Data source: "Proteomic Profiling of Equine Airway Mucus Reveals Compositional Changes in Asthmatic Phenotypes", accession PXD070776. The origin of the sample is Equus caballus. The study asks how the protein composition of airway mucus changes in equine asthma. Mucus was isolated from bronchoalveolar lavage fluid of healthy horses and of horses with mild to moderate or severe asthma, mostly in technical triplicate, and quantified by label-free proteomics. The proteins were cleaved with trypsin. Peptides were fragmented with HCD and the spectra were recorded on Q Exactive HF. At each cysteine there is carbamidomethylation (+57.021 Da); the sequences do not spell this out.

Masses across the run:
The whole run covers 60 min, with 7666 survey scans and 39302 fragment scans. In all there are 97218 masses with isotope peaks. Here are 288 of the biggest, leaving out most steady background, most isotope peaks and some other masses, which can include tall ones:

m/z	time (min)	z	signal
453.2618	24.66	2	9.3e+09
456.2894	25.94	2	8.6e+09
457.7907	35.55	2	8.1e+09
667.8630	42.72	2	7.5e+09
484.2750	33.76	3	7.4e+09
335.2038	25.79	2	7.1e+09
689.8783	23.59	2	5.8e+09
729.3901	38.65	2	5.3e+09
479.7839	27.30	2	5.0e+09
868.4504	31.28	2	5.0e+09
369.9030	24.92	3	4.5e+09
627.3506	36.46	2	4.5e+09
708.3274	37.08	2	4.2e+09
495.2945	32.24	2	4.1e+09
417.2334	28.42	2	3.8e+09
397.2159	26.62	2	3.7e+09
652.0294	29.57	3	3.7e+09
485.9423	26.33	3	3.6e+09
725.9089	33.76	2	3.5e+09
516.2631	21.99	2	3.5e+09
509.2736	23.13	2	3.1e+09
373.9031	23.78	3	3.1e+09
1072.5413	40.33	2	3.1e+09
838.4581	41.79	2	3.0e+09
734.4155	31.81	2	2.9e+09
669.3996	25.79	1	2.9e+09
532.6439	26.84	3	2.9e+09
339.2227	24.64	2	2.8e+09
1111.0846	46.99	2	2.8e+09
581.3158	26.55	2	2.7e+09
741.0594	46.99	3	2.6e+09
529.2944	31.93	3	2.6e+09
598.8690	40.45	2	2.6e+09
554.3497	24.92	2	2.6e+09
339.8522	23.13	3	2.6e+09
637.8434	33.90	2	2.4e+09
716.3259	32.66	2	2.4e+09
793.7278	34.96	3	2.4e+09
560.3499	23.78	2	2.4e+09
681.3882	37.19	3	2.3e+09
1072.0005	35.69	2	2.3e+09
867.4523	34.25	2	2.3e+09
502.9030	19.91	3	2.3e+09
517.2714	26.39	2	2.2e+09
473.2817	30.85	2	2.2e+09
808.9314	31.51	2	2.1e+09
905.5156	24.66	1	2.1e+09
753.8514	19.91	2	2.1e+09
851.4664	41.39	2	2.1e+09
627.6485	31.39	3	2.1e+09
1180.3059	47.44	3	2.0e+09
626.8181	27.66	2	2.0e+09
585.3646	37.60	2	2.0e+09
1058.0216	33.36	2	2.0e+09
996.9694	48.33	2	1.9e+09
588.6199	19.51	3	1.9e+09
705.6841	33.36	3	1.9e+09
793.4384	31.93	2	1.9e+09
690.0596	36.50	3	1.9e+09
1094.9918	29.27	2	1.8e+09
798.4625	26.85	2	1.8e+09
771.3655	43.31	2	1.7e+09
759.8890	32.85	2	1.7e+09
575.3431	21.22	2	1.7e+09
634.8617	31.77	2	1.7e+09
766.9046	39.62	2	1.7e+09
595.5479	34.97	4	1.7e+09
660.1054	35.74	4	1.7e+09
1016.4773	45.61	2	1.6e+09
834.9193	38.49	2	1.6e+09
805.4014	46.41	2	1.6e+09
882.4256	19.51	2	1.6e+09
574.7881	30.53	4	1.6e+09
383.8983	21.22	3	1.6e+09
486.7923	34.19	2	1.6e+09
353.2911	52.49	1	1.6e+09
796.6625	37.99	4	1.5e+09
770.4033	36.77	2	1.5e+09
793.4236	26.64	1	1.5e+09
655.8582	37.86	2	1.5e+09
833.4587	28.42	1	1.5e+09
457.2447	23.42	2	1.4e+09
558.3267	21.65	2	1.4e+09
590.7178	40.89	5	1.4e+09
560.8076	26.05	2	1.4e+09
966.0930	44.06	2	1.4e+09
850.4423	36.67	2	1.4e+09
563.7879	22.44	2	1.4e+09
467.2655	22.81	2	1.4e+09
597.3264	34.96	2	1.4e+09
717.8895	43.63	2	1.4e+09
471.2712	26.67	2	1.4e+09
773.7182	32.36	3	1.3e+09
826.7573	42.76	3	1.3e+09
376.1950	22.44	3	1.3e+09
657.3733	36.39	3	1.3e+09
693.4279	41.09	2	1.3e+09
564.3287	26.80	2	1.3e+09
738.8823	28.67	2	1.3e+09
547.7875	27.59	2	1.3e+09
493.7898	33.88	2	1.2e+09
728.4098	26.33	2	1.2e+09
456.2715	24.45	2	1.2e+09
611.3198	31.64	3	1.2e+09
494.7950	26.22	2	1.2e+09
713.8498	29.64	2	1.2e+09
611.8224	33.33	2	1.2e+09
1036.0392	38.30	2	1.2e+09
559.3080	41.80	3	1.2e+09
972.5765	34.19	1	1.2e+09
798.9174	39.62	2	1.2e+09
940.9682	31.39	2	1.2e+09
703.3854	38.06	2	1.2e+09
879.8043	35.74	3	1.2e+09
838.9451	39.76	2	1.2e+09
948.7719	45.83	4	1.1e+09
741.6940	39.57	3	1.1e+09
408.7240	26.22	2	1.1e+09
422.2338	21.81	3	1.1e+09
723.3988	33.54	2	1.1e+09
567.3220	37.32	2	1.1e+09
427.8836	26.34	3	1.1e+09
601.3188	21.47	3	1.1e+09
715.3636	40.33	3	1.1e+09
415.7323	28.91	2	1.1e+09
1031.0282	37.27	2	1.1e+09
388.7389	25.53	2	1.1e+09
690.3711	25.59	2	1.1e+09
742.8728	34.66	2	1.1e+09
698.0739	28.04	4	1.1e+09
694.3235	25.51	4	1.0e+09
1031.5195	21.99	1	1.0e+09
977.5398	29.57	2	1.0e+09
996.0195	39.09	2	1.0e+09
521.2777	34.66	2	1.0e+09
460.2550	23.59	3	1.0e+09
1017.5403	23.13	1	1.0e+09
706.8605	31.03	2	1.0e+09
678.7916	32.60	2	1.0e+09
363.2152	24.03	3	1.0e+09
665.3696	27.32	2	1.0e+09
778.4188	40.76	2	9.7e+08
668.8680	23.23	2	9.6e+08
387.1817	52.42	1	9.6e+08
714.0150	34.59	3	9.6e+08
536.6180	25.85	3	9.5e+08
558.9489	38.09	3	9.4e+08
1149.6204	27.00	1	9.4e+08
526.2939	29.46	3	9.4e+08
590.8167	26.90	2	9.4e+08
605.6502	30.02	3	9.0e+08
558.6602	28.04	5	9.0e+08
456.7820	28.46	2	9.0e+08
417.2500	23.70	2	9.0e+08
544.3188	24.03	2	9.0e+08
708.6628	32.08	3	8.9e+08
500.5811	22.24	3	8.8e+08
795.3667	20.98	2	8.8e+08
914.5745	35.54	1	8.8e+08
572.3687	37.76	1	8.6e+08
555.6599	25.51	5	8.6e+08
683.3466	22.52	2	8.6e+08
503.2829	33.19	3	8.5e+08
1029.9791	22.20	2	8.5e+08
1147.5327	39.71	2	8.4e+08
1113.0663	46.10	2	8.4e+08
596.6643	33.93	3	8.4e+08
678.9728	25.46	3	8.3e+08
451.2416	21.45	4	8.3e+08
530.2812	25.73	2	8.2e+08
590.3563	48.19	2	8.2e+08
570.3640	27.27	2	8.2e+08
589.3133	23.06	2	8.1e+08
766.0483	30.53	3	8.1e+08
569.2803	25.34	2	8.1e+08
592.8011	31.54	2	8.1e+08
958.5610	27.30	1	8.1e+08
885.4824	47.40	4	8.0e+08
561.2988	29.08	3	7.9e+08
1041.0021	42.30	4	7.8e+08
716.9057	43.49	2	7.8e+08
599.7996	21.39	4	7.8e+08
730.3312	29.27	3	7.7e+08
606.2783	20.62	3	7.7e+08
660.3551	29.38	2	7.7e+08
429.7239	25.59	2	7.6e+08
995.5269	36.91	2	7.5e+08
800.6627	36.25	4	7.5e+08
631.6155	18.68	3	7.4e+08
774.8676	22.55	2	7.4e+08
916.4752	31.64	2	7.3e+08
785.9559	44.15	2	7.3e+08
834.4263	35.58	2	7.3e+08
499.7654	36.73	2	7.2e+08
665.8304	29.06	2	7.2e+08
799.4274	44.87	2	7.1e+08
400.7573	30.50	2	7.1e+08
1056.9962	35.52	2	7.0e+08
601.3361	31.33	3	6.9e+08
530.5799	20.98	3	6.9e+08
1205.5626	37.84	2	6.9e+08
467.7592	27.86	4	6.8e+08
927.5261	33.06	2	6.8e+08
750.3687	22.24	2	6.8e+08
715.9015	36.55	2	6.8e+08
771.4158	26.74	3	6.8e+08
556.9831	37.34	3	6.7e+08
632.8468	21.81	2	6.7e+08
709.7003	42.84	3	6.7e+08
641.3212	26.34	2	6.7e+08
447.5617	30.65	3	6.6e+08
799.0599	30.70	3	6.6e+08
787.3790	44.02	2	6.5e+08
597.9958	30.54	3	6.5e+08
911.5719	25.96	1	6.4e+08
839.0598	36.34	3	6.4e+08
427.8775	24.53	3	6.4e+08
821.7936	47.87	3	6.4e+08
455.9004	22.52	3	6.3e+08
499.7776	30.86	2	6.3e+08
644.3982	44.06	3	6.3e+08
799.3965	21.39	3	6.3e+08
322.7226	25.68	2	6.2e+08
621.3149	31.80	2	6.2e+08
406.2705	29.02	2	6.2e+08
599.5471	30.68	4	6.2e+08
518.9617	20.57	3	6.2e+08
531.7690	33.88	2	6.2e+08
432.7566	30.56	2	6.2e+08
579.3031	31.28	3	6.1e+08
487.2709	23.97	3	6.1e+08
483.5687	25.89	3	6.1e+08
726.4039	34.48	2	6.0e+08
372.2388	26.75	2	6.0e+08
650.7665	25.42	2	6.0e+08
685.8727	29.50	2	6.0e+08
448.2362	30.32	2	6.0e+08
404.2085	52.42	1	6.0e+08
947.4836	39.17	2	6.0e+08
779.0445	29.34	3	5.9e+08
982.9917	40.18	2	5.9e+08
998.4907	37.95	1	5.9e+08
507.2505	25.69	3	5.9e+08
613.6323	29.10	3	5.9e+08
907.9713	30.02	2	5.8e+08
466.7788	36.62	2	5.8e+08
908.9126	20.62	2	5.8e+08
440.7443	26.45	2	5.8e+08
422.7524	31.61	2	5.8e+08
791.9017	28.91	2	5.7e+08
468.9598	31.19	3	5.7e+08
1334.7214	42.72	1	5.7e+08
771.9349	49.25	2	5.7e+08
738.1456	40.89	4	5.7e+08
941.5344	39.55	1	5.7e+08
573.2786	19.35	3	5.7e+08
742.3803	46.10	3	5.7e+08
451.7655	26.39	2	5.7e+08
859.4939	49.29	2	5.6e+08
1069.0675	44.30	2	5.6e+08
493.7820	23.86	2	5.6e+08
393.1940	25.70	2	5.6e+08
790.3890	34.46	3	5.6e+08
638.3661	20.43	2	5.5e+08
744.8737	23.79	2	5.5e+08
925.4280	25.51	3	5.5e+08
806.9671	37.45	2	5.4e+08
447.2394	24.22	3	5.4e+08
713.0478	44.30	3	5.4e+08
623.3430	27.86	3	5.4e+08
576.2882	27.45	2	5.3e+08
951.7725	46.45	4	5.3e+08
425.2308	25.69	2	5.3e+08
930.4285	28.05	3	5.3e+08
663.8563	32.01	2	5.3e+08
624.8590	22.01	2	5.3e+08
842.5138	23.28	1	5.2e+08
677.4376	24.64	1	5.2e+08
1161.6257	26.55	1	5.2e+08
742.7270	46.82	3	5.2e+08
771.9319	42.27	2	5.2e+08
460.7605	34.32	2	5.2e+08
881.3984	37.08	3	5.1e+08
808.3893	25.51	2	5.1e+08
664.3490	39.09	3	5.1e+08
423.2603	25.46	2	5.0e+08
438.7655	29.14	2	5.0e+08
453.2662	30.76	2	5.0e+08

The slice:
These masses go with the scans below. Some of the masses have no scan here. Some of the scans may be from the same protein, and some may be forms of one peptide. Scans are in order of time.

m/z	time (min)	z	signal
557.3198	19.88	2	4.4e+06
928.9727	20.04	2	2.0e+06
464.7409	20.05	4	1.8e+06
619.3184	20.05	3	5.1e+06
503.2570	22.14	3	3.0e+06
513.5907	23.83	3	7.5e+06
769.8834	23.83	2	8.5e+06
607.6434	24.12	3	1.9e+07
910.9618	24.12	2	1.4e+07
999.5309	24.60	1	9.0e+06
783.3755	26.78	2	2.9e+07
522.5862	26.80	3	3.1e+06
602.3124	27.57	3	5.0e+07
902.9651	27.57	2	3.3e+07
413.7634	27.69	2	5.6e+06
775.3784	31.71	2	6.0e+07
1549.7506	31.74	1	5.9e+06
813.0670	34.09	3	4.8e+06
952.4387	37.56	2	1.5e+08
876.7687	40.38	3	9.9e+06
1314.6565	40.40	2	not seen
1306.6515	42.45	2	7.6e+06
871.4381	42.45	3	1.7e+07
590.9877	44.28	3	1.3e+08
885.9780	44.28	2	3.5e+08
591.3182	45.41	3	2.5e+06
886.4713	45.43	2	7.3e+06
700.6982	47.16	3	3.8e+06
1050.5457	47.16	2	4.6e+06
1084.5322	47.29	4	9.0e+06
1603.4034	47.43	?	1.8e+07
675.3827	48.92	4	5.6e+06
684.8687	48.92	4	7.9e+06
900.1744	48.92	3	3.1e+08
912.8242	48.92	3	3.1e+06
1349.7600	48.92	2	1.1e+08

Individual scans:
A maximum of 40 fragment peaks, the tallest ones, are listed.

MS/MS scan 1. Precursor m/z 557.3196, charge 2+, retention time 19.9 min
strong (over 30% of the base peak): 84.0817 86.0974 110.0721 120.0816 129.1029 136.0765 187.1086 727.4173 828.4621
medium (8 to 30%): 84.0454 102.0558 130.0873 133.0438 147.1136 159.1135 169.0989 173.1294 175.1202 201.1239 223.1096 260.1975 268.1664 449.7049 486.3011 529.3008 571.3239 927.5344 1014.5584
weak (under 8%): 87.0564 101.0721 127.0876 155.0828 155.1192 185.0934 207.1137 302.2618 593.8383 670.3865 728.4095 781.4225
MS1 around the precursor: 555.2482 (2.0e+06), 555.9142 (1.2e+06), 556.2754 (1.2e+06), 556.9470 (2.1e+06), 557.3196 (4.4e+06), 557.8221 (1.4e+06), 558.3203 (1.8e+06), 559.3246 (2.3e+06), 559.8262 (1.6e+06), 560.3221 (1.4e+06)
Interpretation: VSVTGVSSHLK
Confidence: almost certain, 99%
From: T-cell surface glycoprotein CD4 (CD4, F6Y6X8)
Annotation: K-NH3 immonium = 84.0817 | L/I immonium = 86.0974 | H immonium = 110.0721 | y1-H2O = 129.1029 | y1-NH3 = 130.0873 | y1 = 147.1136 | a2 = 159.1135 | b2-H2O = 169.0989 | int. VT-CO = 173.1294 | b2 = 187.1086 | int. VT = 201.1239 | y2 = 260.1975 | b3-H2O = 268.1664 | y5 = 571.3239 | y6 = 670.3865 | y7 = 727.4173 | y8 = 828.4621 | y9 = 927.5344 | y10 = 1014.5584

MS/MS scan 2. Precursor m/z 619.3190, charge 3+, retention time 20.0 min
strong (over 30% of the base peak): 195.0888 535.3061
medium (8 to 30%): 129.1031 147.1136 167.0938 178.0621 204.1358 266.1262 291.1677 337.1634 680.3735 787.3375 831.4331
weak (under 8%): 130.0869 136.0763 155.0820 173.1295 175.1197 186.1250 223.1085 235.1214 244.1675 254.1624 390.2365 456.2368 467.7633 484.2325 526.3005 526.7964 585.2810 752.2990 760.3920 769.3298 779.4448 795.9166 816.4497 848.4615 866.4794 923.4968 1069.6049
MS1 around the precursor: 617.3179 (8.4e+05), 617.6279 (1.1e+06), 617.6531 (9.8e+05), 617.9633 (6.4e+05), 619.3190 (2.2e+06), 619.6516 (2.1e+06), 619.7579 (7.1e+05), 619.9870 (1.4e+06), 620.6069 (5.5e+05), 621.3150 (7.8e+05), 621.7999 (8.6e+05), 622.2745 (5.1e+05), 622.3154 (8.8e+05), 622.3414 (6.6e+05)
Interpretation: GHAAFTSDPRPTVEVSGK
Confidence: almost certain, 99%
From: Glutathione reductase (GSR, F7DTP2)
Annotation: y1-H2O = 129.1031 | y1-NH3 = 130.0869 | y1 = 147.1136 | a2 = 167.0938 | y2-H2O = 186.1250 | b2 = 195.0888 | y2 = 204.1358 | int. PR = 254.1624 | b3 = 266.1262 | y3 = 291.1677 | b4 = 337.1634 | y4 = 390.2365 | a5 = 456.2368 | b5 = 484.2325 | y10-H2O²⁺ = 526.3005 | y10-NH3²⁺ = 526.7964 | y10²⁺ = 535.3061 | b6 = 585.2810 | int. PRPTVE = 680.3735 | y14²⁺ = 760.3920 | b8-H2O = 769.3298 | b8 = 787.3375 | y15²⁺ = 795.9166 | y8 = 816.4497 | y16²⁺ = 831.4331 | y10 = 1069.6049

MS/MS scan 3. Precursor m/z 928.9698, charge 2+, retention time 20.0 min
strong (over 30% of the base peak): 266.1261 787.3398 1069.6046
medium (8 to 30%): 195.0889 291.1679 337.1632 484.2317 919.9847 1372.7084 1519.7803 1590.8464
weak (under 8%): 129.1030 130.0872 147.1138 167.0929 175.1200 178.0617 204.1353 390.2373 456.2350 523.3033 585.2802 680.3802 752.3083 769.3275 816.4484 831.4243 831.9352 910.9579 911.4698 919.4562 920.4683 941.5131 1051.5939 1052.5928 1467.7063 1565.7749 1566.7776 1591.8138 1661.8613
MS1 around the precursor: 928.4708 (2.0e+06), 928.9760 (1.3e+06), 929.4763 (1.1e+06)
Interpretation: GHAAFTSDPRPTVEVSGK with an M+1 precursor
Confidence: almost certain, 99%
From: Glutathione reductase (GSR, F7DTP2)
Annotation: y1-H2O = 129.1030 | y1-NH3 = 130.0872 | y1 = 147.1138 | a2 = 167.0929 | b2 = 195.0889 | y2 = 204.1353 | b3 = 266.1261 | y3 = 291.1679 | b4 = 337.1632 | y4 = 390.2373 | a5 = 456.2350 | b5 = 484.2317 | b6 = 585.2802 | int. PRPTVE = 680.3802 | b8-H2O = 769.3275 | b8 = 787.3398 | y8 = 816.4484 | y16²⁺ = 831.4243 | y10-H2O = 1051.5939 | y10-H2O+i = 1052.5928 | y10 = 1069.6046 | y13 = 1372.7084 | y14 = 1519.7803 | b15 = 1565.7749 | b15+i = 1566.7776 | y16 = 1661.8613

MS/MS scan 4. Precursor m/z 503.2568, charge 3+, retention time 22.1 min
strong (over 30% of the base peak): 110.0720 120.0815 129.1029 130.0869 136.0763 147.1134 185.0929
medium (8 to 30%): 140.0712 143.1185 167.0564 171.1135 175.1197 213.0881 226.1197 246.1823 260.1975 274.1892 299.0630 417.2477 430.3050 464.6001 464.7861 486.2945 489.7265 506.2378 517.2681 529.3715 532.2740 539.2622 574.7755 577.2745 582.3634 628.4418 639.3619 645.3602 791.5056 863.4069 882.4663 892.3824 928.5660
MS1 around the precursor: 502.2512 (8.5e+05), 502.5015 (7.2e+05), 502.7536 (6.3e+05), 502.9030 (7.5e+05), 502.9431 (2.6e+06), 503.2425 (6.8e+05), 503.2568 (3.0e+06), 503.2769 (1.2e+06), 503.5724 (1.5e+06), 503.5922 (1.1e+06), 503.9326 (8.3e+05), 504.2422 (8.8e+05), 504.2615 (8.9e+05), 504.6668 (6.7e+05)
Interpretation: YRADATGQLDLER
Confidence: almost certain, 99%
From: Acyl-CoA thioesterase 6 (ACOT6, F7DUG2)
Annotation: Y immonium = 136.0763 | y1 = 175.1197 | y3 = 417.2477 | b4 = 506.2378 | y4 = 532.2740 | b5 = 577.2745 | y5 = 645.3602 | b8 = 863.4069
Likely interfering peptide: DPQTHHYVVALVK (3+), giving y1 = 147.1134 | b2 = 213.0881 | y2 = 246.1823 | y4 = 430.3050 | y5 = 529.3715 | y6 = 628.4418 | y7 = 791.5056 | y8 = 928.5660

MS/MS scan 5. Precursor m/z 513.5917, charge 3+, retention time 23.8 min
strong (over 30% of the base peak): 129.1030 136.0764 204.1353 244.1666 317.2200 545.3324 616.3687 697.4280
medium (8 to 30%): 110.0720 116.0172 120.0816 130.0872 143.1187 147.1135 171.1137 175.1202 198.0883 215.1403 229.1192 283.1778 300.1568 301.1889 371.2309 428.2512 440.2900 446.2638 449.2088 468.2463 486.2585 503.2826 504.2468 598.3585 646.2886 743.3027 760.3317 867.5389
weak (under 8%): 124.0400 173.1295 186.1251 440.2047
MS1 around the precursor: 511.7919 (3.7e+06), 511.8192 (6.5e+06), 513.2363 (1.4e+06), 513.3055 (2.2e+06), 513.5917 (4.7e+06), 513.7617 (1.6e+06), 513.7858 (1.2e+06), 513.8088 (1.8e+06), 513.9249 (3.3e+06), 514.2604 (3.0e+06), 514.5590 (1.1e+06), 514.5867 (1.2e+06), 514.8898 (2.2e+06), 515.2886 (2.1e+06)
Interpretation: KLEN[Deamidated]CNYAVELGK
Confidence: highly likely, 90%
Lower-ranked matches: KIEN[Deamidated]CNYAVELGK (less likely, 10%)
The sequence fits with Ile and with Leu.
From: Lymphocyte cytosolic protein 1 (LCP1, A0A5F5Q0H5)
Annotation, taking the likeliest candidate: y1-H2O = 129.1030 | y1-NH3 = 130.0872 | Y immonium = 136.0764 | int. AV-CO = 143.1187 | y1 = 147.1135 | int. AV = 171.1137 | y2-H2O = 186.1251 | y2 = 204.1353 | int. VE = 229.1192 | int. AVE = 300.1568 | y3 = 317.2200 | b3 = 371.2309 | y4-H2O = 428.2512 | y4 = 446.2638 | b4-H2O = 468.2463 | b4 = 486.2585 | y5 = 545.3324 | y6-H2O = 598.3585 | y6 = 616.3687 | b5 = 646.2886 | b6-NH3 = 743.3027 | b6 = 760.3317

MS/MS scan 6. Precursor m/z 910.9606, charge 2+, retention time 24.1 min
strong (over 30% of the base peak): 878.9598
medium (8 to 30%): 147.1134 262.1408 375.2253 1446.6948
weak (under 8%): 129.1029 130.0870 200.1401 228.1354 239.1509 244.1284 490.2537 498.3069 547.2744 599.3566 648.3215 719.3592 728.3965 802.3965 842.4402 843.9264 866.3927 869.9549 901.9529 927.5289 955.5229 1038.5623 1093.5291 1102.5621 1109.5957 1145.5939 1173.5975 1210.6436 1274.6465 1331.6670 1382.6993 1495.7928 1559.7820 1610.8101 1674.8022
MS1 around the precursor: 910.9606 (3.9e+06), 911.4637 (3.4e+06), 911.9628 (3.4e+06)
Interpretation: VREITENLM[Oxidation]ATGDLDK
Confidence: almost certain, 99%
From: Lymphocyte cytosolic protein 1 (LCP1, A0A5F5Q0H5)
Annotation: y1-H2O = 129.1029 | y1-NH3 = 130.0870 | y1 = 147.1134 | int. NL-CO = 200.1401 | int. NL = 228.1354 | b2-NH3 = 239.1509 | y2-H2O = 244.1284 | y2 = 262.1408 | y3 = 375.2253 | y4 = 490.2537 | b4 = 498.3069 | y5 = 547.2744 | b5 = 599.3566 | y6 = 648.3215 | y7 = 719.3592 | b6 = 728.3965 | y8-CH4SO = 802.3965 | b7 = 842.4402 | y8 = 866.3927 | precursor-CH4SO²⁺ = 878.9598 | precursor-H2O²⁺ = 901.9529 | a8 = 927.5289 | b8 = 955.5229 | b9-CH4SO = 1038.5623 | y10 = 1093.5291 | b9 = 1102.5621 | b10-CH4SO = 1109.5957 | b10 = 1173.5975 | b11-CH4SO = 1210.6436 | b11 = 1274.6465 | b12 = 1331.6670 | b13-CH4SO = 1382.6993 | b13 = 1446.6948 | b14 = 1559.7820 | b15-CH4SO = 1610.8101 | b15 = 1674.8022

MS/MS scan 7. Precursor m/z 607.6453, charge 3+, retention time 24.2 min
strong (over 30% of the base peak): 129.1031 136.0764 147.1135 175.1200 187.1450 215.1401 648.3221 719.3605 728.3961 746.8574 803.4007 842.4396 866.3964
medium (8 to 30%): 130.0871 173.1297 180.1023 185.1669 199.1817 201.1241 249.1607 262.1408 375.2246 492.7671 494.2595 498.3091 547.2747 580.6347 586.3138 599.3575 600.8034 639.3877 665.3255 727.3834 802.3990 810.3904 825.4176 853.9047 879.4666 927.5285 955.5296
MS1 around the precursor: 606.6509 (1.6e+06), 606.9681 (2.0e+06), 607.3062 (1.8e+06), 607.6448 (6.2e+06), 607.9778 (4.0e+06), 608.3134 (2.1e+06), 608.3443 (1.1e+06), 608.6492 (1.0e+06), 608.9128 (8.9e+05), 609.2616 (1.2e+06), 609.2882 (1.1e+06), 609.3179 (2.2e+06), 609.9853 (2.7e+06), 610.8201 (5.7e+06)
Same neutral mass as scan 6, in a different charge state and at about the same time. Shared peaks include that scan's b8, y1, y2, y3, y5, y6, y7 and y8.
Interpretation: VREITENLM[Oxidation]ATGDLDK
Confidence: almost certain, 99%
From: Lymphocyte cytosolic protein 1 (LCP1, A0A5F5Q0H5)
Annotation: y1-H2O = 129.1031 | y1-NH3 = 130.0871 | y1 = 147.1135 | int. IT-CO = 187.1450 | int. IT = 215.1401 | y2 = 262.1408 | y3 = 375.2246 | b4 = 498.3091 | y5 = 547.2747 | precursor-CH4SO³⁺ = 586.3138 | b5 = 599.3575 | y6 = 648.3221 | y7 = 719.3605 | b6 = 728.3961 | y8-CH4SO = 802.3990 | b7-NH3 = 825.4176 | b7 = 842.4396 | y8 = 866.3964 | a8 = 927.5285 | b8 = 955.5296

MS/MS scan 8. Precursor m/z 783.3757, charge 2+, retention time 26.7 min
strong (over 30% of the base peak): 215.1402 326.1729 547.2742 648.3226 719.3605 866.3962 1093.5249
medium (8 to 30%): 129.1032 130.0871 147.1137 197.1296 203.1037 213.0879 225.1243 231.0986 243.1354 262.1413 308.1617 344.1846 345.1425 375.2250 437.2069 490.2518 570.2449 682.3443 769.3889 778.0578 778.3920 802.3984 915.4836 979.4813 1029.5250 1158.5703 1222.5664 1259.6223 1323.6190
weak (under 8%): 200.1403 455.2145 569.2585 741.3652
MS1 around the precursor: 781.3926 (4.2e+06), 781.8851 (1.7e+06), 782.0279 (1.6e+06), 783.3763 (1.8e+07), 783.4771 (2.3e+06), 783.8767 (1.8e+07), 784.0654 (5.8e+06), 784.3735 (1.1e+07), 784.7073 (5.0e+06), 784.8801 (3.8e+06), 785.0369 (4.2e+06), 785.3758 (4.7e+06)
Compared with scan 6, the neutral mass is about 255.17 Da lighter. The peaks in common include scan 6's y2, y3, y4, y5, y6, y7, y8 and y10. Moved by the same mass: that scan's b4 to 243.1354 (b2 here), b5 to 344.1846 (b3 here).
Interpretation: EITENLM[Oxidation]ATGDLDK
Confidence: almost certain, 99%
From: Lymphocyte cytosolic protein 1 (LCP1, A0A5F5Q0H5)
Annotation: y1-H2O = 129.1032 | y1-NH3 = 130.0871 | y1 = 147.1137 | int. TE-CO = 203.1037 | int. TE-H2O = 213.0879 | a2 = 215.1402 | b2-H2O = 225.1243 | int. TE = 231.0986 | b2 = 243.1354 | y2 = 262.1413 | b3-H2O = 326.1729 | b3 = 344.1846 | int. TEN = 345.1425 | y3 = 375.2250 | b4-H2O = 455.2145 | y4 = 490.2518 | y5 = 547.2742 | b5-H2O = 569.2585 | b5-NH3 = 570.2449 | y6 = 648.3226 | b6-H2O = 682.3443 | y7 = 719.3605 | y8-CH4SO = 802.3984 | y8 = 866.3962 | y9-CH4SO = 915.4836 | y9 = 979.4813 | y10-CH4SO = 1029.5250 | y10 = 1093.5249 | y11-CH4SO = 1158.5703 | y11 = 1222.5664 | y12-CH4SO = 1259.6223 | y12 = 1323.6190

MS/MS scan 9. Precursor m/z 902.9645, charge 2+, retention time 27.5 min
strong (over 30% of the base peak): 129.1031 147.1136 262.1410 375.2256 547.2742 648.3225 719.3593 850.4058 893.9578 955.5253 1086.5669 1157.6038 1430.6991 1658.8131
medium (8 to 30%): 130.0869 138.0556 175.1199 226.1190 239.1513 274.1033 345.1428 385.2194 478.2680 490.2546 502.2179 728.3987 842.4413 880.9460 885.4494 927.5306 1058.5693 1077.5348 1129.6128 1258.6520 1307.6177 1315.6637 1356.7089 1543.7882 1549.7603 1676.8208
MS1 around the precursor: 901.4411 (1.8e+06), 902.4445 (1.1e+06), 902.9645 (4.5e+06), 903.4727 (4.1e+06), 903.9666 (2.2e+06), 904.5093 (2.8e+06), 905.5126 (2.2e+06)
Compared with scan 6, the neutral mass is about 15.99 Da lighter. Shared peaks include scan 6's b8, y1, y2, y3, y4, y5, y6 and y7. Moved by the same mass: scan 6's b9 to 1086.5669, b10 to 1157.6038, b11 to 1258.6520, b12 to 1315.6637, b13 to 1430.6991.
Interpretation: VREITENLMATGDLDK
Confidence: almost certain, 99%
From: Lymphocyte cytosolic protein 1 (LCP1, A0A5F5Q0H5)
Annotation: y1-H2O = 129.1031 | y1-NH3 = 130.0869 | y1 = 147.1136 | b2-NH3 = 239.1513 | y2 = 262.1410 | int. TGD = 274.1033 | int. TEN = 345.1428 | y3 = 375.2256 | b3 = 385.2194 | b8²⁺ = 478.2680 | y4 = 490.2546 | y5 = 547.2742 | y6 = 648.3225 | y7 = 719.3593 | b6 = 728.3987 | b7 = 842.4413 | y8 = 850.4058 | precursor-H2O²⁺ = 893.9578 | a8 = 927.5306 | b8 = 955.5253 | a9 = 1058.5693 | y10 = 1077.5348 | b9 = 1086.5669 | a10 = 1129.6128 | b10 = 1157.6038 | b11 = 1258.6520 | y12 = 1307.6177 | b12 = 1315.6637 | b13 = 1430.6991 | b14 = 1543.7882 | y14 = 1549.7603 | b15 = 1658.8131

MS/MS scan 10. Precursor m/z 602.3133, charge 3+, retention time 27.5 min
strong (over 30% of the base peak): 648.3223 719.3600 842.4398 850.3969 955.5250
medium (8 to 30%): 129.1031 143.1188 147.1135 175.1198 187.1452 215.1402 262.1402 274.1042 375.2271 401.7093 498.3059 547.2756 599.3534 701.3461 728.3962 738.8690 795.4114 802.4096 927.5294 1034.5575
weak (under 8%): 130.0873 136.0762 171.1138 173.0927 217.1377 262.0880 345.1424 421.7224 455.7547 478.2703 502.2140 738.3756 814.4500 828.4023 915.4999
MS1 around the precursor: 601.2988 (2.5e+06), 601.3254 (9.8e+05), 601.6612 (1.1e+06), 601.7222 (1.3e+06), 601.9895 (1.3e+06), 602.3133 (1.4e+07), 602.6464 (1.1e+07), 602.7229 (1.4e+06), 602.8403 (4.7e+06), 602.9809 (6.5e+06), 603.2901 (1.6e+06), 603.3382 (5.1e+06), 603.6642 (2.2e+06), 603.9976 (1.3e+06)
Same neutral mass as scan 9, in a different charge state and at about the same time. Recurring here: scan 9's b8²⁺, y1, y2, y3, y5, y6, y7 and y8.
Interpretation: VREITENLMATGDLDK
Confidence: almost certain, 99%
From: Lymphocyte cytosolic protein 1 (LCP1, A0A5F5Q0H5)
Annotation: y1-H2O = 129.1031 | y1-NH3 = 130.0873 | y1 = 147.1135 | int. AT = 173.0927 | int. IT-CO = 187.1452 | int. IT = 215.1402 | y2 = 262.1402 | int. TGD = 274.1042 | int. TEN = 345.1424 | y3 = 375.2271 | b7²⁺ = 421.7224 | b8²⁺ = 478.2703 | b4 = 498.3059 | y5 = 547.2756 | b5 = 599.3534 | y6 = 648.3223 | y7-H2O = 701.3461 | y7 = 719.3600 | b6 = 728.3962 | a7 = 814.4500 | b7 = 842.4398 | y8 = 850.3969 | a8 = 927.5294 | b8 = 955.5250

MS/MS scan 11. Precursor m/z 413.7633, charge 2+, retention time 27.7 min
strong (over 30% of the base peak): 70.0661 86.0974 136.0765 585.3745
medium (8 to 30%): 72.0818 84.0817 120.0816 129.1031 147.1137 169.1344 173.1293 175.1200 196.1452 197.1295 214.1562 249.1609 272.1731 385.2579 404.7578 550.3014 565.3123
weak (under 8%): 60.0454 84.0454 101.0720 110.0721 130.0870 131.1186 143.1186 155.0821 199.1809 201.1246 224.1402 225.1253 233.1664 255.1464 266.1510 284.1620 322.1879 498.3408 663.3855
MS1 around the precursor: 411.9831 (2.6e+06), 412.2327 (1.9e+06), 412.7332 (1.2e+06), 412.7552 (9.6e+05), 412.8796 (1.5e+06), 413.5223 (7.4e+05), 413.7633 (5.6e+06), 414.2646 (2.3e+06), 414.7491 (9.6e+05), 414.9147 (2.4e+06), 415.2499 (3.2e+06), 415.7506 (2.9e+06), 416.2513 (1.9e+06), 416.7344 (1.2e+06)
Interpretation: QLSILPR
Confidence: highly likely, 95%
From: Rho GTPase activating protein 25 (ARHGAP25, A0A3Q2HWA8)
Annotation: S immonium = 60.0454 | P immonium = 70.0661 | Q-NH3 immonium = 84.0454 | L/I immonium = 86.0974 | a1 = 101.0720 | int. LS-CO = 173.1293 | y1 = 175.1200 | int. LS = 201.1246 | a2 = 214.1562 | b2-H2O = 224.1402 | b2-NH3 = 225.1253 | y2-NH3 = 255.1464 | y2 = 272.1731 | y3 = 385.2579 | precursor-H2O²⁺ = 404.7578 | y4 = 498.3408 | y5 = 585.3745

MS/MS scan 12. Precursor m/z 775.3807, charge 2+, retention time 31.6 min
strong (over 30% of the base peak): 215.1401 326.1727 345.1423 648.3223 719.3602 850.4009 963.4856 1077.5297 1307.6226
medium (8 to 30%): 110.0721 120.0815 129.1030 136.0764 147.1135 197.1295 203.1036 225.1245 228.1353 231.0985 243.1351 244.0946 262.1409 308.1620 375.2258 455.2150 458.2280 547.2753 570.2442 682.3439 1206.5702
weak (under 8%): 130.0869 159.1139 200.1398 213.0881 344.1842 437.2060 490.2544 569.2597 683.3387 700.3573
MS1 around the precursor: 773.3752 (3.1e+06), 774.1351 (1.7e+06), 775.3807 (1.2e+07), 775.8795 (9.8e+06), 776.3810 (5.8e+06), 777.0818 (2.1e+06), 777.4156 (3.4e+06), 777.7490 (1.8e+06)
Compared with scan 8, this peptide measures about 15.99 Da lighter. Recurring here: scan 8's b3, y1, y2, y3, y4, y5, y6 and y7. Moved by the same mass: that scan's y8 to 850.4009, y9 to 963.4856, y10 to 1077.5297, y11 to 1206.5702, y12 to 1307.6226.
Interpretation: EITENLMATGDLDK
Confidence: almost certain, 99%
From: Lymphocyte cytosolic protein 1 (LCP1, A0A5F5Q0H5)
Annotation: y1-H2O = 129.1030 | y1-NH3 = 130.0869 | y1 = 147.1135 | int. NL-CO = 200.1398 | int. TE-CO = 203.1036 | int. TE-H2O = 213.0881 | a2 = 215.1401 | b2-H2O = 225.1245 | int. NL = 228.1353 | int. TE = 231.0985 | b2 = 243.1351 | int. EN = 244.0946 | y2 = 262.1409 | b3-H2O = 326.1727 | b3 = 344.1842 | int. TEN = 345.1423 | y3 = 375.2258 | b4-H2O = 455.2150 | int. ITEN = 458.2280 | y4 = 490.2544 | y5 = 547.2753 | b5-H2O = 569.2597 | b5-NH3 = 570.2442 | y6 = 648.3223 | b6-H2O = 682.3439 | b6 = 700.3573 | y7 = 719.3602 | y8 = 850.4009 | y9 = 963.4856 | y10 = 1077.5297 | y11 = 1206.5702 | y12 = 1307.6226

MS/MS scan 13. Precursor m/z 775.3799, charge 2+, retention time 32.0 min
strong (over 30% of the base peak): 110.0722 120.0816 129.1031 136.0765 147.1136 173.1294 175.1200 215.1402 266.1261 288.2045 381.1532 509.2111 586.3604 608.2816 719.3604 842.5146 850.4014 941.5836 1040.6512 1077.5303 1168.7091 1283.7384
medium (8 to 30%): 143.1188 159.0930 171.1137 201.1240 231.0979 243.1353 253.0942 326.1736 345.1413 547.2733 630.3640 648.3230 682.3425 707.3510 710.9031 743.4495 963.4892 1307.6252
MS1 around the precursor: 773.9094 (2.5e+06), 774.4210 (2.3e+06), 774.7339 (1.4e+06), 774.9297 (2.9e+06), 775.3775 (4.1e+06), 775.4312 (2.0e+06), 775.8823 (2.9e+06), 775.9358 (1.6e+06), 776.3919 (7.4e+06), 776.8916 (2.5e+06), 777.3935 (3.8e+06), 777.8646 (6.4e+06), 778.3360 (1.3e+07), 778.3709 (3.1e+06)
The same precursor as scan 12 and at about the same time. Shared peaks include scan 12's y1, y5, y6, y7, y8, y9, y10 and y12.
Interpretation: EITENLMATGDLDK
Confidence: almost certain, 99%
From: Lymphocyte cytosolic protein 1 (LCP1, A0A5F5Q0H5)
Annotation: y1-H2O = 129.1031 | y1 = 147.1136 | a2 = 215.1402 | b2 = 243.1353 | b3-H2O = 326.1736 | int. TEN = 345.1413 | y5 = 547.2733 | y6 = 648.3230 | b6-H2O = 682.3425 | y7 = 719.3604 | y8 = 850.4014 | y9 = 963.4892 | y10 = 1077.5303 | y12 = 1307.6252

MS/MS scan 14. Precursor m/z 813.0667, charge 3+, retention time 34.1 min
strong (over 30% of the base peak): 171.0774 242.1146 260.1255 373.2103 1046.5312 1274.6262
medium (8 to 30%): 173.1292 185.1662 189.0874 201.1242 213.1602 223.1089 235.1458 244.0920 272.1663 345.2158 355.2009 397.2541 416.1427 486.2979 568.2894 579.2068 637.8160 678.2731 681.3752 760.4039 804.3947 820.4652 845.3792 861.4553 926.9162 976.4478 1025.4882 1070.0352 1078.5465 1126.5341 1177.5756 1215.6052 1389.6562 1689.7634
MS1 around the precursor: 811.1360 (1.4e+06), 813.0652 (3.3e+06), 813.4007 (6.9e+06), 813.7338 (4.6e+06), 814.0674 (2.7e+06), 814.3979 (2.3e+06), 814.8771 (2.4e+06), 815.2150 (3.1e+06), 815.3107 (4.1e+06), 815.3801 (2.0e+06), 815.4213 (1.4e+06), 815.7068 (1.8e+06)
Interpretation: TSALIVYGDQDPMGQTSFEHLK
Confidence: almost certain, 99%
From: Putative protein-lysine deacylase ABHD14B (ABHD14B, F7BK45)
Annotation: b2-H2O = 171.0774 | int. IV-CO = 185.1662 | b2 = 189.0874 | int. IV = 213.1602 | b3-H2O = 242.1146 | int. DQ = 244.0920 | b3 = 260.1255 | a4 = 345.2158 | b4-H2O = 355.2009 | b4 = 373.2103 | y3 = 397.2541 | int. GDQD = 416.1427 | b5 = 486.2979 | y11²⁺ = 637.8160 | y6 = 760.4039 | y15²⁺ = 845.3792 | y7 = 861.4553 | y16²⁺ = 926.9162 | y17²⁺ = 976.4478 | y9 = 1046.5312 | y10 = 1177.5756 | y11 = 1274.6262 | y12 = 1389.6562 | y15 = 1689.7634

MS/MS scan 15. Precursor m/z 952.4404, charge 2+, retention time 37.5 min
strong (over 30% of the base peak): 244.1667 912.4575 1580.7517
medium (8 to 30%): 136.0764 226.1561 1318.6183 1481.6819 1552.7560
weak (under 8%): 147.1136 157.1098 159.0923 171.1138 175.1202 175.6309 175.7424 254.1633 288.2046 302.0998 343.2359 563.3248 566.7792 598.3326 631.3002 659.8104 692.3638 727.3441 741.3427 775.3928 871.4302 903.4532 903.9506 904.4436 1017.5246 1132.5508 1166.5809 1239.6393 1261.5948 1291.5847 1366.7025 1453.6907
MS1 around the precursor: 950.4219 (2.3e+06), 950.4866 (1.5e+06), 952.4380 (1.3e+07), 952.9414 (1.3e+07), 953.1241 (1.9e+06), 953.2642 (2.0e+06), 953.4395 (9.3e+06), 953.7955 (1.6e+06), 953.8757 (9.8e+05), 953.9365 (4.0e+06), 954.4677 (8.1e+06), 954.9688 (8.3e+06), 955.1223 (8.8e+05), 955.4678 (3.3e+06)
Interpretation: EGIDPTPYYWYTDQR
Confidence: less likely, 25%
From: Asparagine--tRNA ligase, cytoplasmic (NARS1, A0A3Q2GV25), if the peptide is right
Annotation: Y immonium = 136.0764 | y1-H2O = 157.1098 | W immonium = 159.0923 | y1 = 175.1202 | y9 = 1291.5847

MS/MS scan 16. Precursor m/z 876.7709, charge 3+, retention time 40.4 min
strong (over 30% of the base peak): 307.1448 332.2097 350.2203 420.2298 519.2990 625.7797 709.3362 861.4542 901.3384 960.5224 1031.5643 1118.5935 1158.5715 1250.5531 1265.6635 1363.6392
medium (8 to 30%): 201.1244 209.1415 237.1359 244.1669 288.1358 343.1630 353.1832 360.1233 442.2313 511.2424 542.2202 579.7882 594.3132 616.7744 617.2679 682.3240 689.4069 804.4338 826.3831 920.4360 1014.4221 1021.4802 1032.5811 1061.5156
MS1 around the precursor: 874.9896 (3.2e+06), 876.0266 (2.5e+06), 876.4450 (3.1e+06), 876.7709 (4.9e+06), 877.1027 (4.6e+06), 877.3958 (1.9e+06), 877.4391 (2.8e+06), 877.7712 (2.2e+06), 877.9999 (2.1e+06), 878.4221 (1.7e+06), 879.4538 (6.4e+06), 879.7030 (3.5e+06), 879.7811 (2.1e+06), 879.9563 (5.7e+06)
Interpretation: HVIPM[Oxidation]DPNTNDLFSAVGDGIVLCK
Confidence: almost certain, 99%
From: Lymphocyte cytosolic protein 1 (LCP1, A0A5F5Q0H5)
Annotation: a2 = 209.1415 | b2 = 237.1359 | y2 = 307.1448 | b3-H2O = 332.2097 | int. NDL = 343.1630 | b3 = 350.2203 | int. PM[Oxidation]D = 360.1233 | y3 = 420.2298 | b9²⁺ = 511.2424 | y4 = 519.2990 | int. PNTND = 542.2202 | b5 = 594.3132 | b11-H2O²⁺ = 616.7744 | b11-NH3²⁺ = 617.2679 | b11²⁺ = 625.7797 | b12²⁺ = 682.3240 | y6 = 689.4069 | b6 = 709.3362 | y7 = 804.4338 | b15-NH3²⁺ = 826.3831 | y8 = 861.4542 | b8 = 920.4360 | y9 = 960.5224 | b9 = 1021.4802 | y10 = 1031.5643 | y11 = 1118.5935 | b11 = 1250.5531 | y12 = 1265.6635 | b12 = 1363.6392

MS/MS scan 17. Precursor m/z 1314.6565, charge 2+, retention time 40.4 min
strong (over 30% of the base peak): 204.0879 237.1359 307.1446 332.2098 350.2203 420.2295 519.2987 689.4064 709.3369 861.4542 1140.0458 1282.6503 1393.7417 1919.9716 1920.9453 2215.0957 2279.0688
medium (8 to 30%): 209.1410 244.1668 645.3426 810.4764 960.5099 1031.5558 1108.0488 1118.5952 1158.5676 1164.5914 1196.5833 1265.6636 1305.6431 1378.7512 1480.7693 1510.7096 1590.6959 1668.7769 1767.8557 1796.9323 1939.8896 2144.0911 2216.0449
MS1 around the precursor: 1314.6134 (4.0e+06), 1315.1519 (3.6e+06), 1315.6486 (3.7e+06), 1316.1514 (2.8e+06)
Same neutral mass as scan 16, at another charge and at about the same time. Shared peaks include that scan's y2, y3, y4, y6, y8, y10, y11 and y12.
Interpretation: HVIPM[Oxidation]DPNTNDLFSAVGDGIVLCK
Confidence: almost certain, 99%
From: Lymphocyte cytosolic protein 1 (LCP1, A0A5F5Q0H5)
Annotation: a2 = 209.1410 | b2 = 237.1359 | y2 = 307.1446 | b3-H2O = 332.2098 | b3 = 350.2203 | y3 = 420.2295 | y4 = 519.2987 | b6-CH4SO = 645.3426 | y6 = 689.4064 | b6 = 709.3369 | y8 = 861.4542 | y10 = 1031.5558 | y21-CH4SO²⁺ = 1108.0488 | y11 = 1118.5952 | y21²⁺ = 1140.0458 | y22-CH4SO²⁺ = 1164.5914 | y22²⁺ = 1196.5833 | y12 = 1265.6636 | precursor-CH4SO²⁺ = 1282.6503 | precursor-H2O²⁺ = 1305.6431 | y13 = 1378.7512 | b13 = 1510.7096 | b15 = 1668.7769 | b16 = 1767.8557 | y18 = 1919.9716 | b18 = 1939.8896 | y21 = 2279.0688

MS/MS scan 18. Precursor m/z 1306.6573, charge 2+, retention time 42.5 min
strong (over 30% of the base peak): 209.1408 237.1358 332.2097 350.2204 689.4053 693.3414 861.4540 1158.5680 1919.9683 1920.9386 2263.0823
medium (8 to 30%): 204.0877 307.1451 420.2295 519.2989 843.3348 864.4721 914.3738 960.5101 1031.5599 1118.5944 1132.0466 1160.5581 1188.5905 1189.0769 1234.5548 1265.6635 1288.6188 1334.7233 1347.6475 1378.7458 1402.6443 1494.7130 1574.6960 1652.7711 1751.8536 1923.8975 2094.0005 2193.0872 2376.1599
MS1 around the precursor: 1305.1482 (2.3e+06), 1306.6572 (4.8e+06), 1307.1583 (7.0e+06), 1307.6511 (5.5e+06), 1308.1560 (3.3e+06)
Relative to scan 16, the neutral mass is about 15.99 Da lighter. The peaks in common include scan 16's y2, y3, y4, y6, y8, y10, y11 and y12. Shifted by that mass: that scan's b6 to 693.3414, b11 to 1234.5548, b12 to 1347.6475.
Interpretation: HVIPMDPNTNDLFSAVGDGIVLCK
Confidence: almost certain, 99%
From: Lymphocyte cytosolic protein 1 (LCP1, A0A5F5Q0H5)
Annotation: a2 = 209.1408 | b2 = 237.1358 | y2 = 307.1451 | b3-H2O = 332.2097 | b3 = 350.2204 | y3 = 420.2295 | y4 = 519.2989 | y6 = 689.4053 | b6 = 693.3414 | y8 = 861.4540 | y10 = 1031.5599 | y11 = 1118.5944 | y21²⁺ = 1132.0466 | y22²⁺ = 1188.5905 | b11 = 1234.5548 | y12 = 1265.6635 | b12 = 1347.6475 | y13 = 1378.7458 | b13 = 1494.7130 | b15 = 1652.7711 | b16 = 1751.8536 | y18 = 1919.9683 | b18 = 1923.8975 | b20 = 2094.0005 | b21 = 2193.0872 | y21 = 2263.0823 | y22 = 2376.1599

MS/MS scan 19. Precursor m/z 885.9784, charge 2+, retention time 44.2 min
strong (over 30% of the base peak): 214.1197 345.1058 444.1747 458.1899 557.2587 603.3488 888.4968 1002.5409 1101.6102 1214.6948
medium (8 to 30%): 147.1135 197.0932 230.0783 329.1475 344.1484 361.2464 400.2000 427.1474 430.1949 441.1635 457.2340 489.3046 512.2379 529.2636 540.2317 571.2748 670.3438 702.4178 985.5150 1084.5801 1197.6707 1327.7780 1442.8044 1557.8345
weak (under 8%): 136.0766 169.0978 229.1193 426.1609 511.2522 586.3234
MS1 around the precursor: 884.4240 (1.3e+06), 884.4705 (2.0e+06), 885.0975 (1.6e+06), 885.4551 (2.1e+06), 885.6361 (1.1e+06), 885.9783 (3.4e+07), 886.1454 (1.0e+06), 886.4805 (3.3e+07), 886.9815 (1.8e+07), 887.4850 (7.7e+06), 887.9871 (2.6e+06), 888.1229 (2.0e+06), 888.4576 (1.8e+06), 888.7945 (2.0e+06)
Interpretation: VNDDIIVNWVNQTLK
Confidence: almost certain, 99%
From: Lymphocyte cytosolic protein 1 (LCP1, A0A5F5Q0H5)
Annotation: y1 = 147.1135 | b2-NH3 = 197.0932 | b2 = 214.1197 | int. DI = 229.1193 | int. ND = 230.0783 | b3 = 329.1475 | int. DDI = 344.1484 | int. NDD = 345.1058 | y3 = 361.2464 | int. VNW = 400.2000 | b4-H2O = 426.1609 | b4-NH3 = 427.1474 | b4 = 444.1747 | int. DDII = 457.2340 | int. NDDI = 458.1899 | y4 = 489.3046 | a5 = 529.2636 | b5-NH3 = 540.2317 | b5 = 557.2587 | y5-NH3 = 586.3234 | y5 = 603.3488 | b6 = 670.3438 | y6 = 702.4178 | y7 = 888.4968 | y8-NH3 = 985.5150 | y8 = 1002.5409 | y9-NH3 = 1084.5801 | y9 = 1101.6102 | y10-NH3 = 1197.6707 | y10 = 1214.6948 | y11 = 1327.7780 | y12 = 1442.8044 | y13 = 1557.8345

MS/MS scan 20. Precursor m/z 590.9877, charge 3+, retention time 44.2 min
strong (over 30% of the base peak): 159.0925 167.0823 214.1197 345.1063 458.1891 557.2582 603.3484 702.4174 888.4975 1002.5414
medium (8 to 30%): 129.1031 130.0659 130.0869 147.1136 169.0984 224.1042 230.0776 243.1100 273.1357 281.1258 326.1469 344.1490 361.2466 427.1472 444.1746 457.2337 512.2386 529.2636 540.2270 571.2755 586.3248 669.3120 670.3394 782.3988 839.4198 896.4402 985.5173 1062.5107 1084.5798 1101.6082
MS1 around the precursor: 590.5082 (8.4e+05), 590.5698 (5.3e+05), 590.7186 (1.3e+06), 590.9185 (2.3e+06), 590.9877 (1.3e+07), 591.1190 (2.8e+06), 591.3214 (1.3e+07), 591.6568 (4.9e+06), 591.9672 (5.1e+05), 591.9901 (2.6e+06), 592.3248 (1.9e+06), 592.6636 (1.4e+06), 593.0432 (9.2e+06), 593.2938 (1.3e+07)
Same neutral mass as scan 19, in a different charge state and at about the same time. Recurring here: that scan's b6, y1, y3, y5, y6, y7, y8 and y9.
Interpretation: VNDDIIVNWVNQTLK
Confidence: almost certain, 99%
From: Lymphocyte cytosolic protein 1 (LCP1, A0A5F5Q0H5)
Annotation: y1-H2O = 129.1031 | y1-NH3 = 130.0869 | y1 = 147.1136 | W immonium = 159.0925 | b2 = 214.1197 | int. ND = 230.0776 | int. NQ = 243.1100 | int. DDI = 344.1490 | int. NDD = 345.1063 | y3 = 361.2466 | b4-NH3 = 427.1472 | b4 = 444.1746 | int. DDII = 457.2337 | int. NDDI = 458.1891 | a5 = 529.2636 | b5-NH3 = 540.2270 | b5 = 557.2582 | y5-NH3 = 586.3248 | y5 = 603.3484 | b6 = 670.3394 | y6 = 702.4174 | y7 = 888.4975 | y8-NH3 = 985.5173 | y8 = 1002.5414 | y9-NH3 = 1084.5798 | y9 = 1101.6082

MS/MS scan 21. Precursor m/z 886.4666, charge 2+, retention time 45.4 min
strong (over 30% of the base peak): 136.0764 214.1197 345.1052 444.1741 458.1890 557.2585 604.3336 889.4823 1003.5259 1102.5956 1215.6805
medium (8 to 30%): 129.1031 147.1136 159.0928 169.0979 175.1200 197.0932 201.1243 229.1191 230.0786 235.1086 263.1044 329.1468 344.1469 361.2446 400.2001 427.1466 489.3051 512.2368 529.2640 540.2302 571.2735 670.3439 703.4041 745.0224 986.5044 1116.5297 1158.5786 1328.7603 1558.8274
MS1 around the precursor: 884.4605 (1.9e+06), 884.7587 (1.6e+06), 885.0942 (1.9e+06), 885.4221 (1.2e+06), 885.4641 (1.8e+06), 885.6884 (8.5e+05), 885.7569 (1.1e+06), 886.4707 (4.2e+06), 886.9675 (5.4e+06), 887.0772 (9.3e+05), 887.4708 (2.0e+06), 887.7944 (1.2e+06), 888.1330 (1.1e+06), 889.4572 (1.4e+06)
Relative to scan 19, the neutral mass is about 0.98 Da heavier. Recurring here: that scan's b2, b3, b4, b5, b6, y1, y3 and y4. Shifted by that mass: scan 19's y5 to 604.3336, y6 to 703.4041, y7 to 889.4823, y8 to 1003.5259, y9 to 1102.5956.
Interpretation: VNDDIIVNWVN[Deamidated]QTLK
Confidence: almost certain, 98%
From: Lymphocyte cytosolic protein 1 (LCP1, A0A5F5Q0H5)
Annotation: y1-H2O = 129.1031 | y1 = 147.1136 | W immonium = 159.0928 | b2-NH3 = 197.0932 | int. DI-CO = 201.1243 | b2 = 214.1197 | int. DI = 229.1191 | int. ND = 230.0786 | b3 = 329.1468 | int. DDI = 344.1469 | int. NDD = 345.1052 | y3 = 361.2446 | int. VNW = 400.2001 | b4-NH3 = 427.1466 | b4 = 444.1741 | int. NDDI = 458.1890 | y4 = 489.3051 | a5 = 529.2640 | b5-NH3 = 540.2302 | b5 = 557.2585 | y5 = 604.3336 | b6 = 670.3439 | y6 = 703.4041 | y7 = 889.4823 | y8-NH3 = 986.5044 | y8 = 1003.5259 | y9 = 1102.5956 | y10 = 1215.6805 | y11 = 1328.7603 | y13 = 1558.8274

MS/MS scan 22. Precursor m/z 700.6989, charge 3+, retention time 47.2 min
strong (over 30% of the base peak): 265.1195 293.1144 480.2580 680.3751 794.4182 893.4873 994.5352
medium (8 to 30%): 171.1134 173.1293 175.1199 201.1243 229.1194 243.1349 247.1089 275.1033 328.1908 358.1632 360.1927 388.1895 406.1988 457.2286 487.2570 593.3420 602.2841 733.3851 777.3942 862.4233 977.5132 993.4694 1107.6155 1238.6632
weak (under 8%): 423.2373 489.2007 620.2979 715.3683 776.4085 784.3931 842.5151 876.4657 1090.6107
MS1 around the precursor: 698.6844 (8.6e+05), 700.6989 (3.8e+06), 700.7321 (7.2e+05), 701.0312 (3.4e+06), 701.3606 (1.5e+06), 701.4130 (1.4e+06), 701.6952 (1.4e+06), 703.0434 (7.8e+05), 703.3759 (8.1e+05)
Interpretation: EYIVDLEMLTVNSLGTFR
Confidence: almost certain, 99%
From: EGF-containing fibulin-like extracellular matrix protein 1 (EFEMP1, F6PVG3)
Annotation: int. LG = 171.1134 | int. TV-CO = 173.1293 | y1 = 175.1199 | int. TV = 201.1243 | int. DL = 229.1194 | int. LE = 243.1349 | a2 = 265.1195 | b2-H2O = 275.1033 | b2 = 293.1144 | int. IVD = 328.1908 | int. DLE = 358.1632 | b3-H2O = 388.1895 | b3 = 406.1988 | y3 = 423.2373 | int. VDLE = 457.2286 | y4 = 480.2580 | b4-H2O = 487.2570 | int. DLEM = 489.2007 | y5 = 593.3420 | b5-H2O = 602.2841 | b5 = 620.2979 | y6 = 680.3751 | b6-H2O = 715.3683 | b6 = 733.3851 | y7-H2O = 776.4085 | y7-NH3 = 777.3942 | y7 = 794.4182 | b7 = 862.4233 | y8-NH3 = 876.4657 | y8 = 893.4873 | y9-NH3 = 977.5132 | b8 = 993.4694 | y9 = 994.5352 | y10 = 1107.6155 | y11 = 1238.6632

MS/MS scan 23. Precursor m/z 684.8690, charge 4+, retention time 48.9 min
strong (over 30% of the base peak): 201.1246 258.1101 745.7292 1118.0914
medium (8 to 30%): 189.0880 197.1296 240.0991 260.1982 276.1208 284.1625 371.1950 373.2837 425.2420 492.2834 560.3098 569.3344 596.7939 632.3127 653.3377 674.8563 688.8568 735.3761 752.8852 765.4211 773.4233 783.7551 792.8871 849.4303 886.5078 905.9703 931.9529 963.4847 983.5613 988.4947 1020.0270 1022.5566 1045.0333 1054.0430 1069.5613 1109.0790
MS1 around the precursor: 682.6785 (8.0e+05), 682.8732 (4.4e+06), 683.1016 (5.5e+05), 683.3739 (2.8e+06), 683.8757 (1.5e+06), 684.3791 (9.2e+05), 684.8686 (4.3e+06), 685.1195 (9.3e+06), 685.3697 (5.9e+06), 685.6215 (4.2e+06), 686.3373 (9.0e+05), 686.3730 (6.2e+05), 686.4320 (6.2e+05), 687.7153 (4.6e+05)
Interpretation: ISTSLPVLDLIDAIQPGSINYDLLK and a calcium ion in place of two protons (+37.947 Da), position not fixed by the fragments
Confidence: highly likely, 90%
From: Lymphocyte cytosolic protein 1 (LCP1, A0A5F5Q0H5)
Annotation: int. ST = 189.0880 | int. PV = 197.1296 | b2 = 201.1246 | int. STS-H2O = 258.1101 | y2 = 260.1982 | int. STS = 276.1208 | b3-H2O = 284.1625 | b4-H2O = 371.1950 | y3 = 373.2837 | int. PVLD = 425.2420 | y10²⁺ = 560.3098 | y6 = 765.4211 | y14²⁺ = 792.8871 | y15²⁺ = 849.4303 | y16²⁺ = 905.9703 | y17²⁺ = 963.4847 | y18²⁺ = 1020.0270 | y9 = 1022.5566 | y19²⁺ = 1069.5613 | y20-H2O²⁺ = 1109.0790 | y20²⁺ = 1118.0914

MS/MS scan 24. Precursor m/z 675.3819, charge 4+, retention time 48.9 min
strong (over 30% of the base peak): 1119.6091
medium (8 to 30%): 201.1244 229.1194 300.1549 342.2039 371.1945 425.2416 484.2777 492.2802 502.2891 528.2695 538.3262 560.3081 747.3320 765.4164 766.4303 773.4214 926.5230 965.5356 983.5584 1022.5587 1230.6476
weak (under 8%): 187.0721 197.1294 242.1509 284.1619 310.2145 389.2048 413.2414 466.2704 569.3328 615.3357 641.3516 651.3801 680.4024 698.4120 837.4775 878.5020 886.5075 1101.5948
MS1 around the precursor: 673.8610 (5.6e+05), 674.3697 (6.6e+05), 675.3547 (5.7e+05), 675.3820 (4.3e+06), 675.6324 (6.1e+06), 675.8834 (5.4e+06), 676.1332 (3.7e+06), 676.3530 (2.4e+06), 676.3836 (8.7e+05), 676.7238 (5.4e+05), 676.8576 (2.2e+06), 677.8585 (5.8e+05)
Against scan 23, this peptide measures about 37.95 Da lighter. Recurring here: that scan's b2, y6, y9 and y10²⁺.
Interpretation: ISTSLPVLDLIDAIQPGSINYDLLK
Confidence: highly likely, 90%
From: Lymphocyte cytosolic protein 1 (LCP1, A0A5F5Q0H5)
Annotation: int. DA = 187.0721 | int. PV = 197.1294 | b2 = 201.1244 | int. LD = 229.1194 | int. IQ = 242.1509 | b3-H2O = 284.1619 | int. IDA = 300.1549 | int. LPV = 310.2145 | int. LDL = 342.2039 | b4-H2O = 371.1945 | b4 = 389.2048 | int. LIDA = 413.2414 | int. PVLD = 425.2416 | b5-H2O = 484.2777 | b5 = 502.2891 | int. PVLDL = 538.3262 | y10²⁺ = 560.3081 | y11-H2O²⁺ = 615.3357 | y5 = 651.3801 | b7-H2O = 680.4024 | b7 = 698.4120 | y6 = 765.4164 | y7 = 878.5020 | b9 = 926.5230 | y8 = 965.5356 | y9 = 1022.5587 | y10-H2O = 1101.5948 | y10 = 1119.6091 | y11-NH3 = 1230.6476

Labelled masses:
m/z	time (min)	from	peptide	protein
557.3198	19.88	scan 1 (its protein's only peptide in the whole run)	VSVTGVSSHLK	CD4 (rests on one peptide)
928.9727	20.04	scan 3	GHAAFTSDPRPTVEVSGK with an M+1 precursor	GSR
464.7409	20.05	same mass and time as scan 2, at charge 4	GHAAFTSDPRPTVEVSGK	GSR
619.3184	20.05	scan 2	GHAAFTSDPRPTVEVSGK	GSR
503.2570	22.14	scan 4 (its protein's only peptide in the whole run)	YRADATGQLDLER	ACOT6 (rests on one peptide)
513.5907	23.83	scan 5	KLEN[Deamidated]CNYAVELGK	LCP1
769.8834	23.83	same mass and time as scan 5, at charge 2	KLEN[Deamidated]CNYAVELGK	LCP1
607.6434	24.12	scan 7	VREITENLM[Oxidation]ATGDLDK	LCP1
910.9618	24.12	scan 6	VREITENLM[Oxidation]ATGDLDK	LCP1
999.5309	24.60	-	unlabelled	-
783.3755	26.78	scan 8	EITENLM[Oxidation]ATGDLDK	LCP1
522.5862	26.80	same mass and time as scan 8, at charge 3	EITENLM[Oxidation]ATGDLDK	LCP1
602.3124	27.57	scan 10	VREITENLMATGDLDK	LCP1
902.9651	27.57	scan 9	VREITENLMATGDLDK	LCP1
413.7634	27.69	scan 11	QLSILPR	ARHGAP25
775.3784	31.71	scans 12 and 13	EITENLMATGDLDK	LCP1
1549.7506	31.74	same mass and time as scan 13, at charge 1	EITENLMATGDLDK	LCP1
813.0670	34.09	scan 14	TSALIVYGDQDPMGQTSFEHLK	ABHD14B
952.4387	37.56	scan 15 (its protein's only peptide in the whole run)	EGIDPTPYYWYTDQR (only a guess)	NARS1, if the peptide is right (rests on one peptide)
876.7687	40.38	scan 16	HVIPM[Oxidation]DPNTNDLFSAVGDGIVLCK	LCP1
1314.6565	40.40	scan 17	HVIPM[Oxidation]DPNTNDLFSAVGDGIVLCK	LCP1
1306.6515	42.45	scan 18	HVIPMDPNTNDLFSAVGDGIVLCK	LCP1
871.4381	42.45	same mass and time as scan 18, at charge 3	HVIPMDPNTNDLFSAVGDGIVLCK	LCP1
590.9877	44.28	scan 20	VNDDIIVNWVNQTLK	LCP1
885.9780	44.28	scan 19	VNDDIIVNWVNQTLK	LCP1
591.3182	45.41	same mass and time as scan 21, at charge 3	VNDDIIVNWVN[Deamidated]QTLK	LCP1
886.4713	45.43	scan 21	VNDDIIVNWVN[Deamidated]QTLK	LCP1
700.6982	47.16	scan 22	EYIVDLEMLTVNSLGTFR	EFEMP1
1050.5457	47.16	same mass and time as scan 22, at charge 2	EYIVDLEMLTVNSLGTFR	EFEMP1
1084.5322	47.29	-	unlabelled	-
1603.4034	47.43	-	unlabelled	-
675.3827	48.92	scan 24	ISTSLPVLDLIDAIQPGSINYDLLK	LCP1
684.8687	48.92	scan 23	ISTSLPVLDLIDAIQPGSINYDLLK with a calcium ion in place of two protons (+37.947 Da); the site is not settled	LCP1
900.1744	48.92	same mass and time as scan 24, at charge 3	ISTSLPVLDLIDAIQPGSINYDLLK	LCP1
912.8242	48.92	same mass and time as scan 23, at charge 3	ISTSLPVLDLIDAIQPGSINYDLLK, carrying a calcium ion in place of two protons (+37.947 Da) at an undetermined site	LCP1
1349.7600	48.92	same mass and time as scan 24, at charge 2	ISTSLPVLDLIDAIQPGSINYDLLK	LCP1

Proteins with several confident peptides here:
- Scans 5, 6, 7, 8, 9, 10, 12, 13, 16, 17, 18, 19, 20, 21, 23 and 24: 6 peptides of Lymphocyte cytosolic protein 1 (LCP1, A0A5F5Q0H5). These scans cover residues 50-65, 142-165, 465-477, 525-539 and 555-579 of its 636 residues.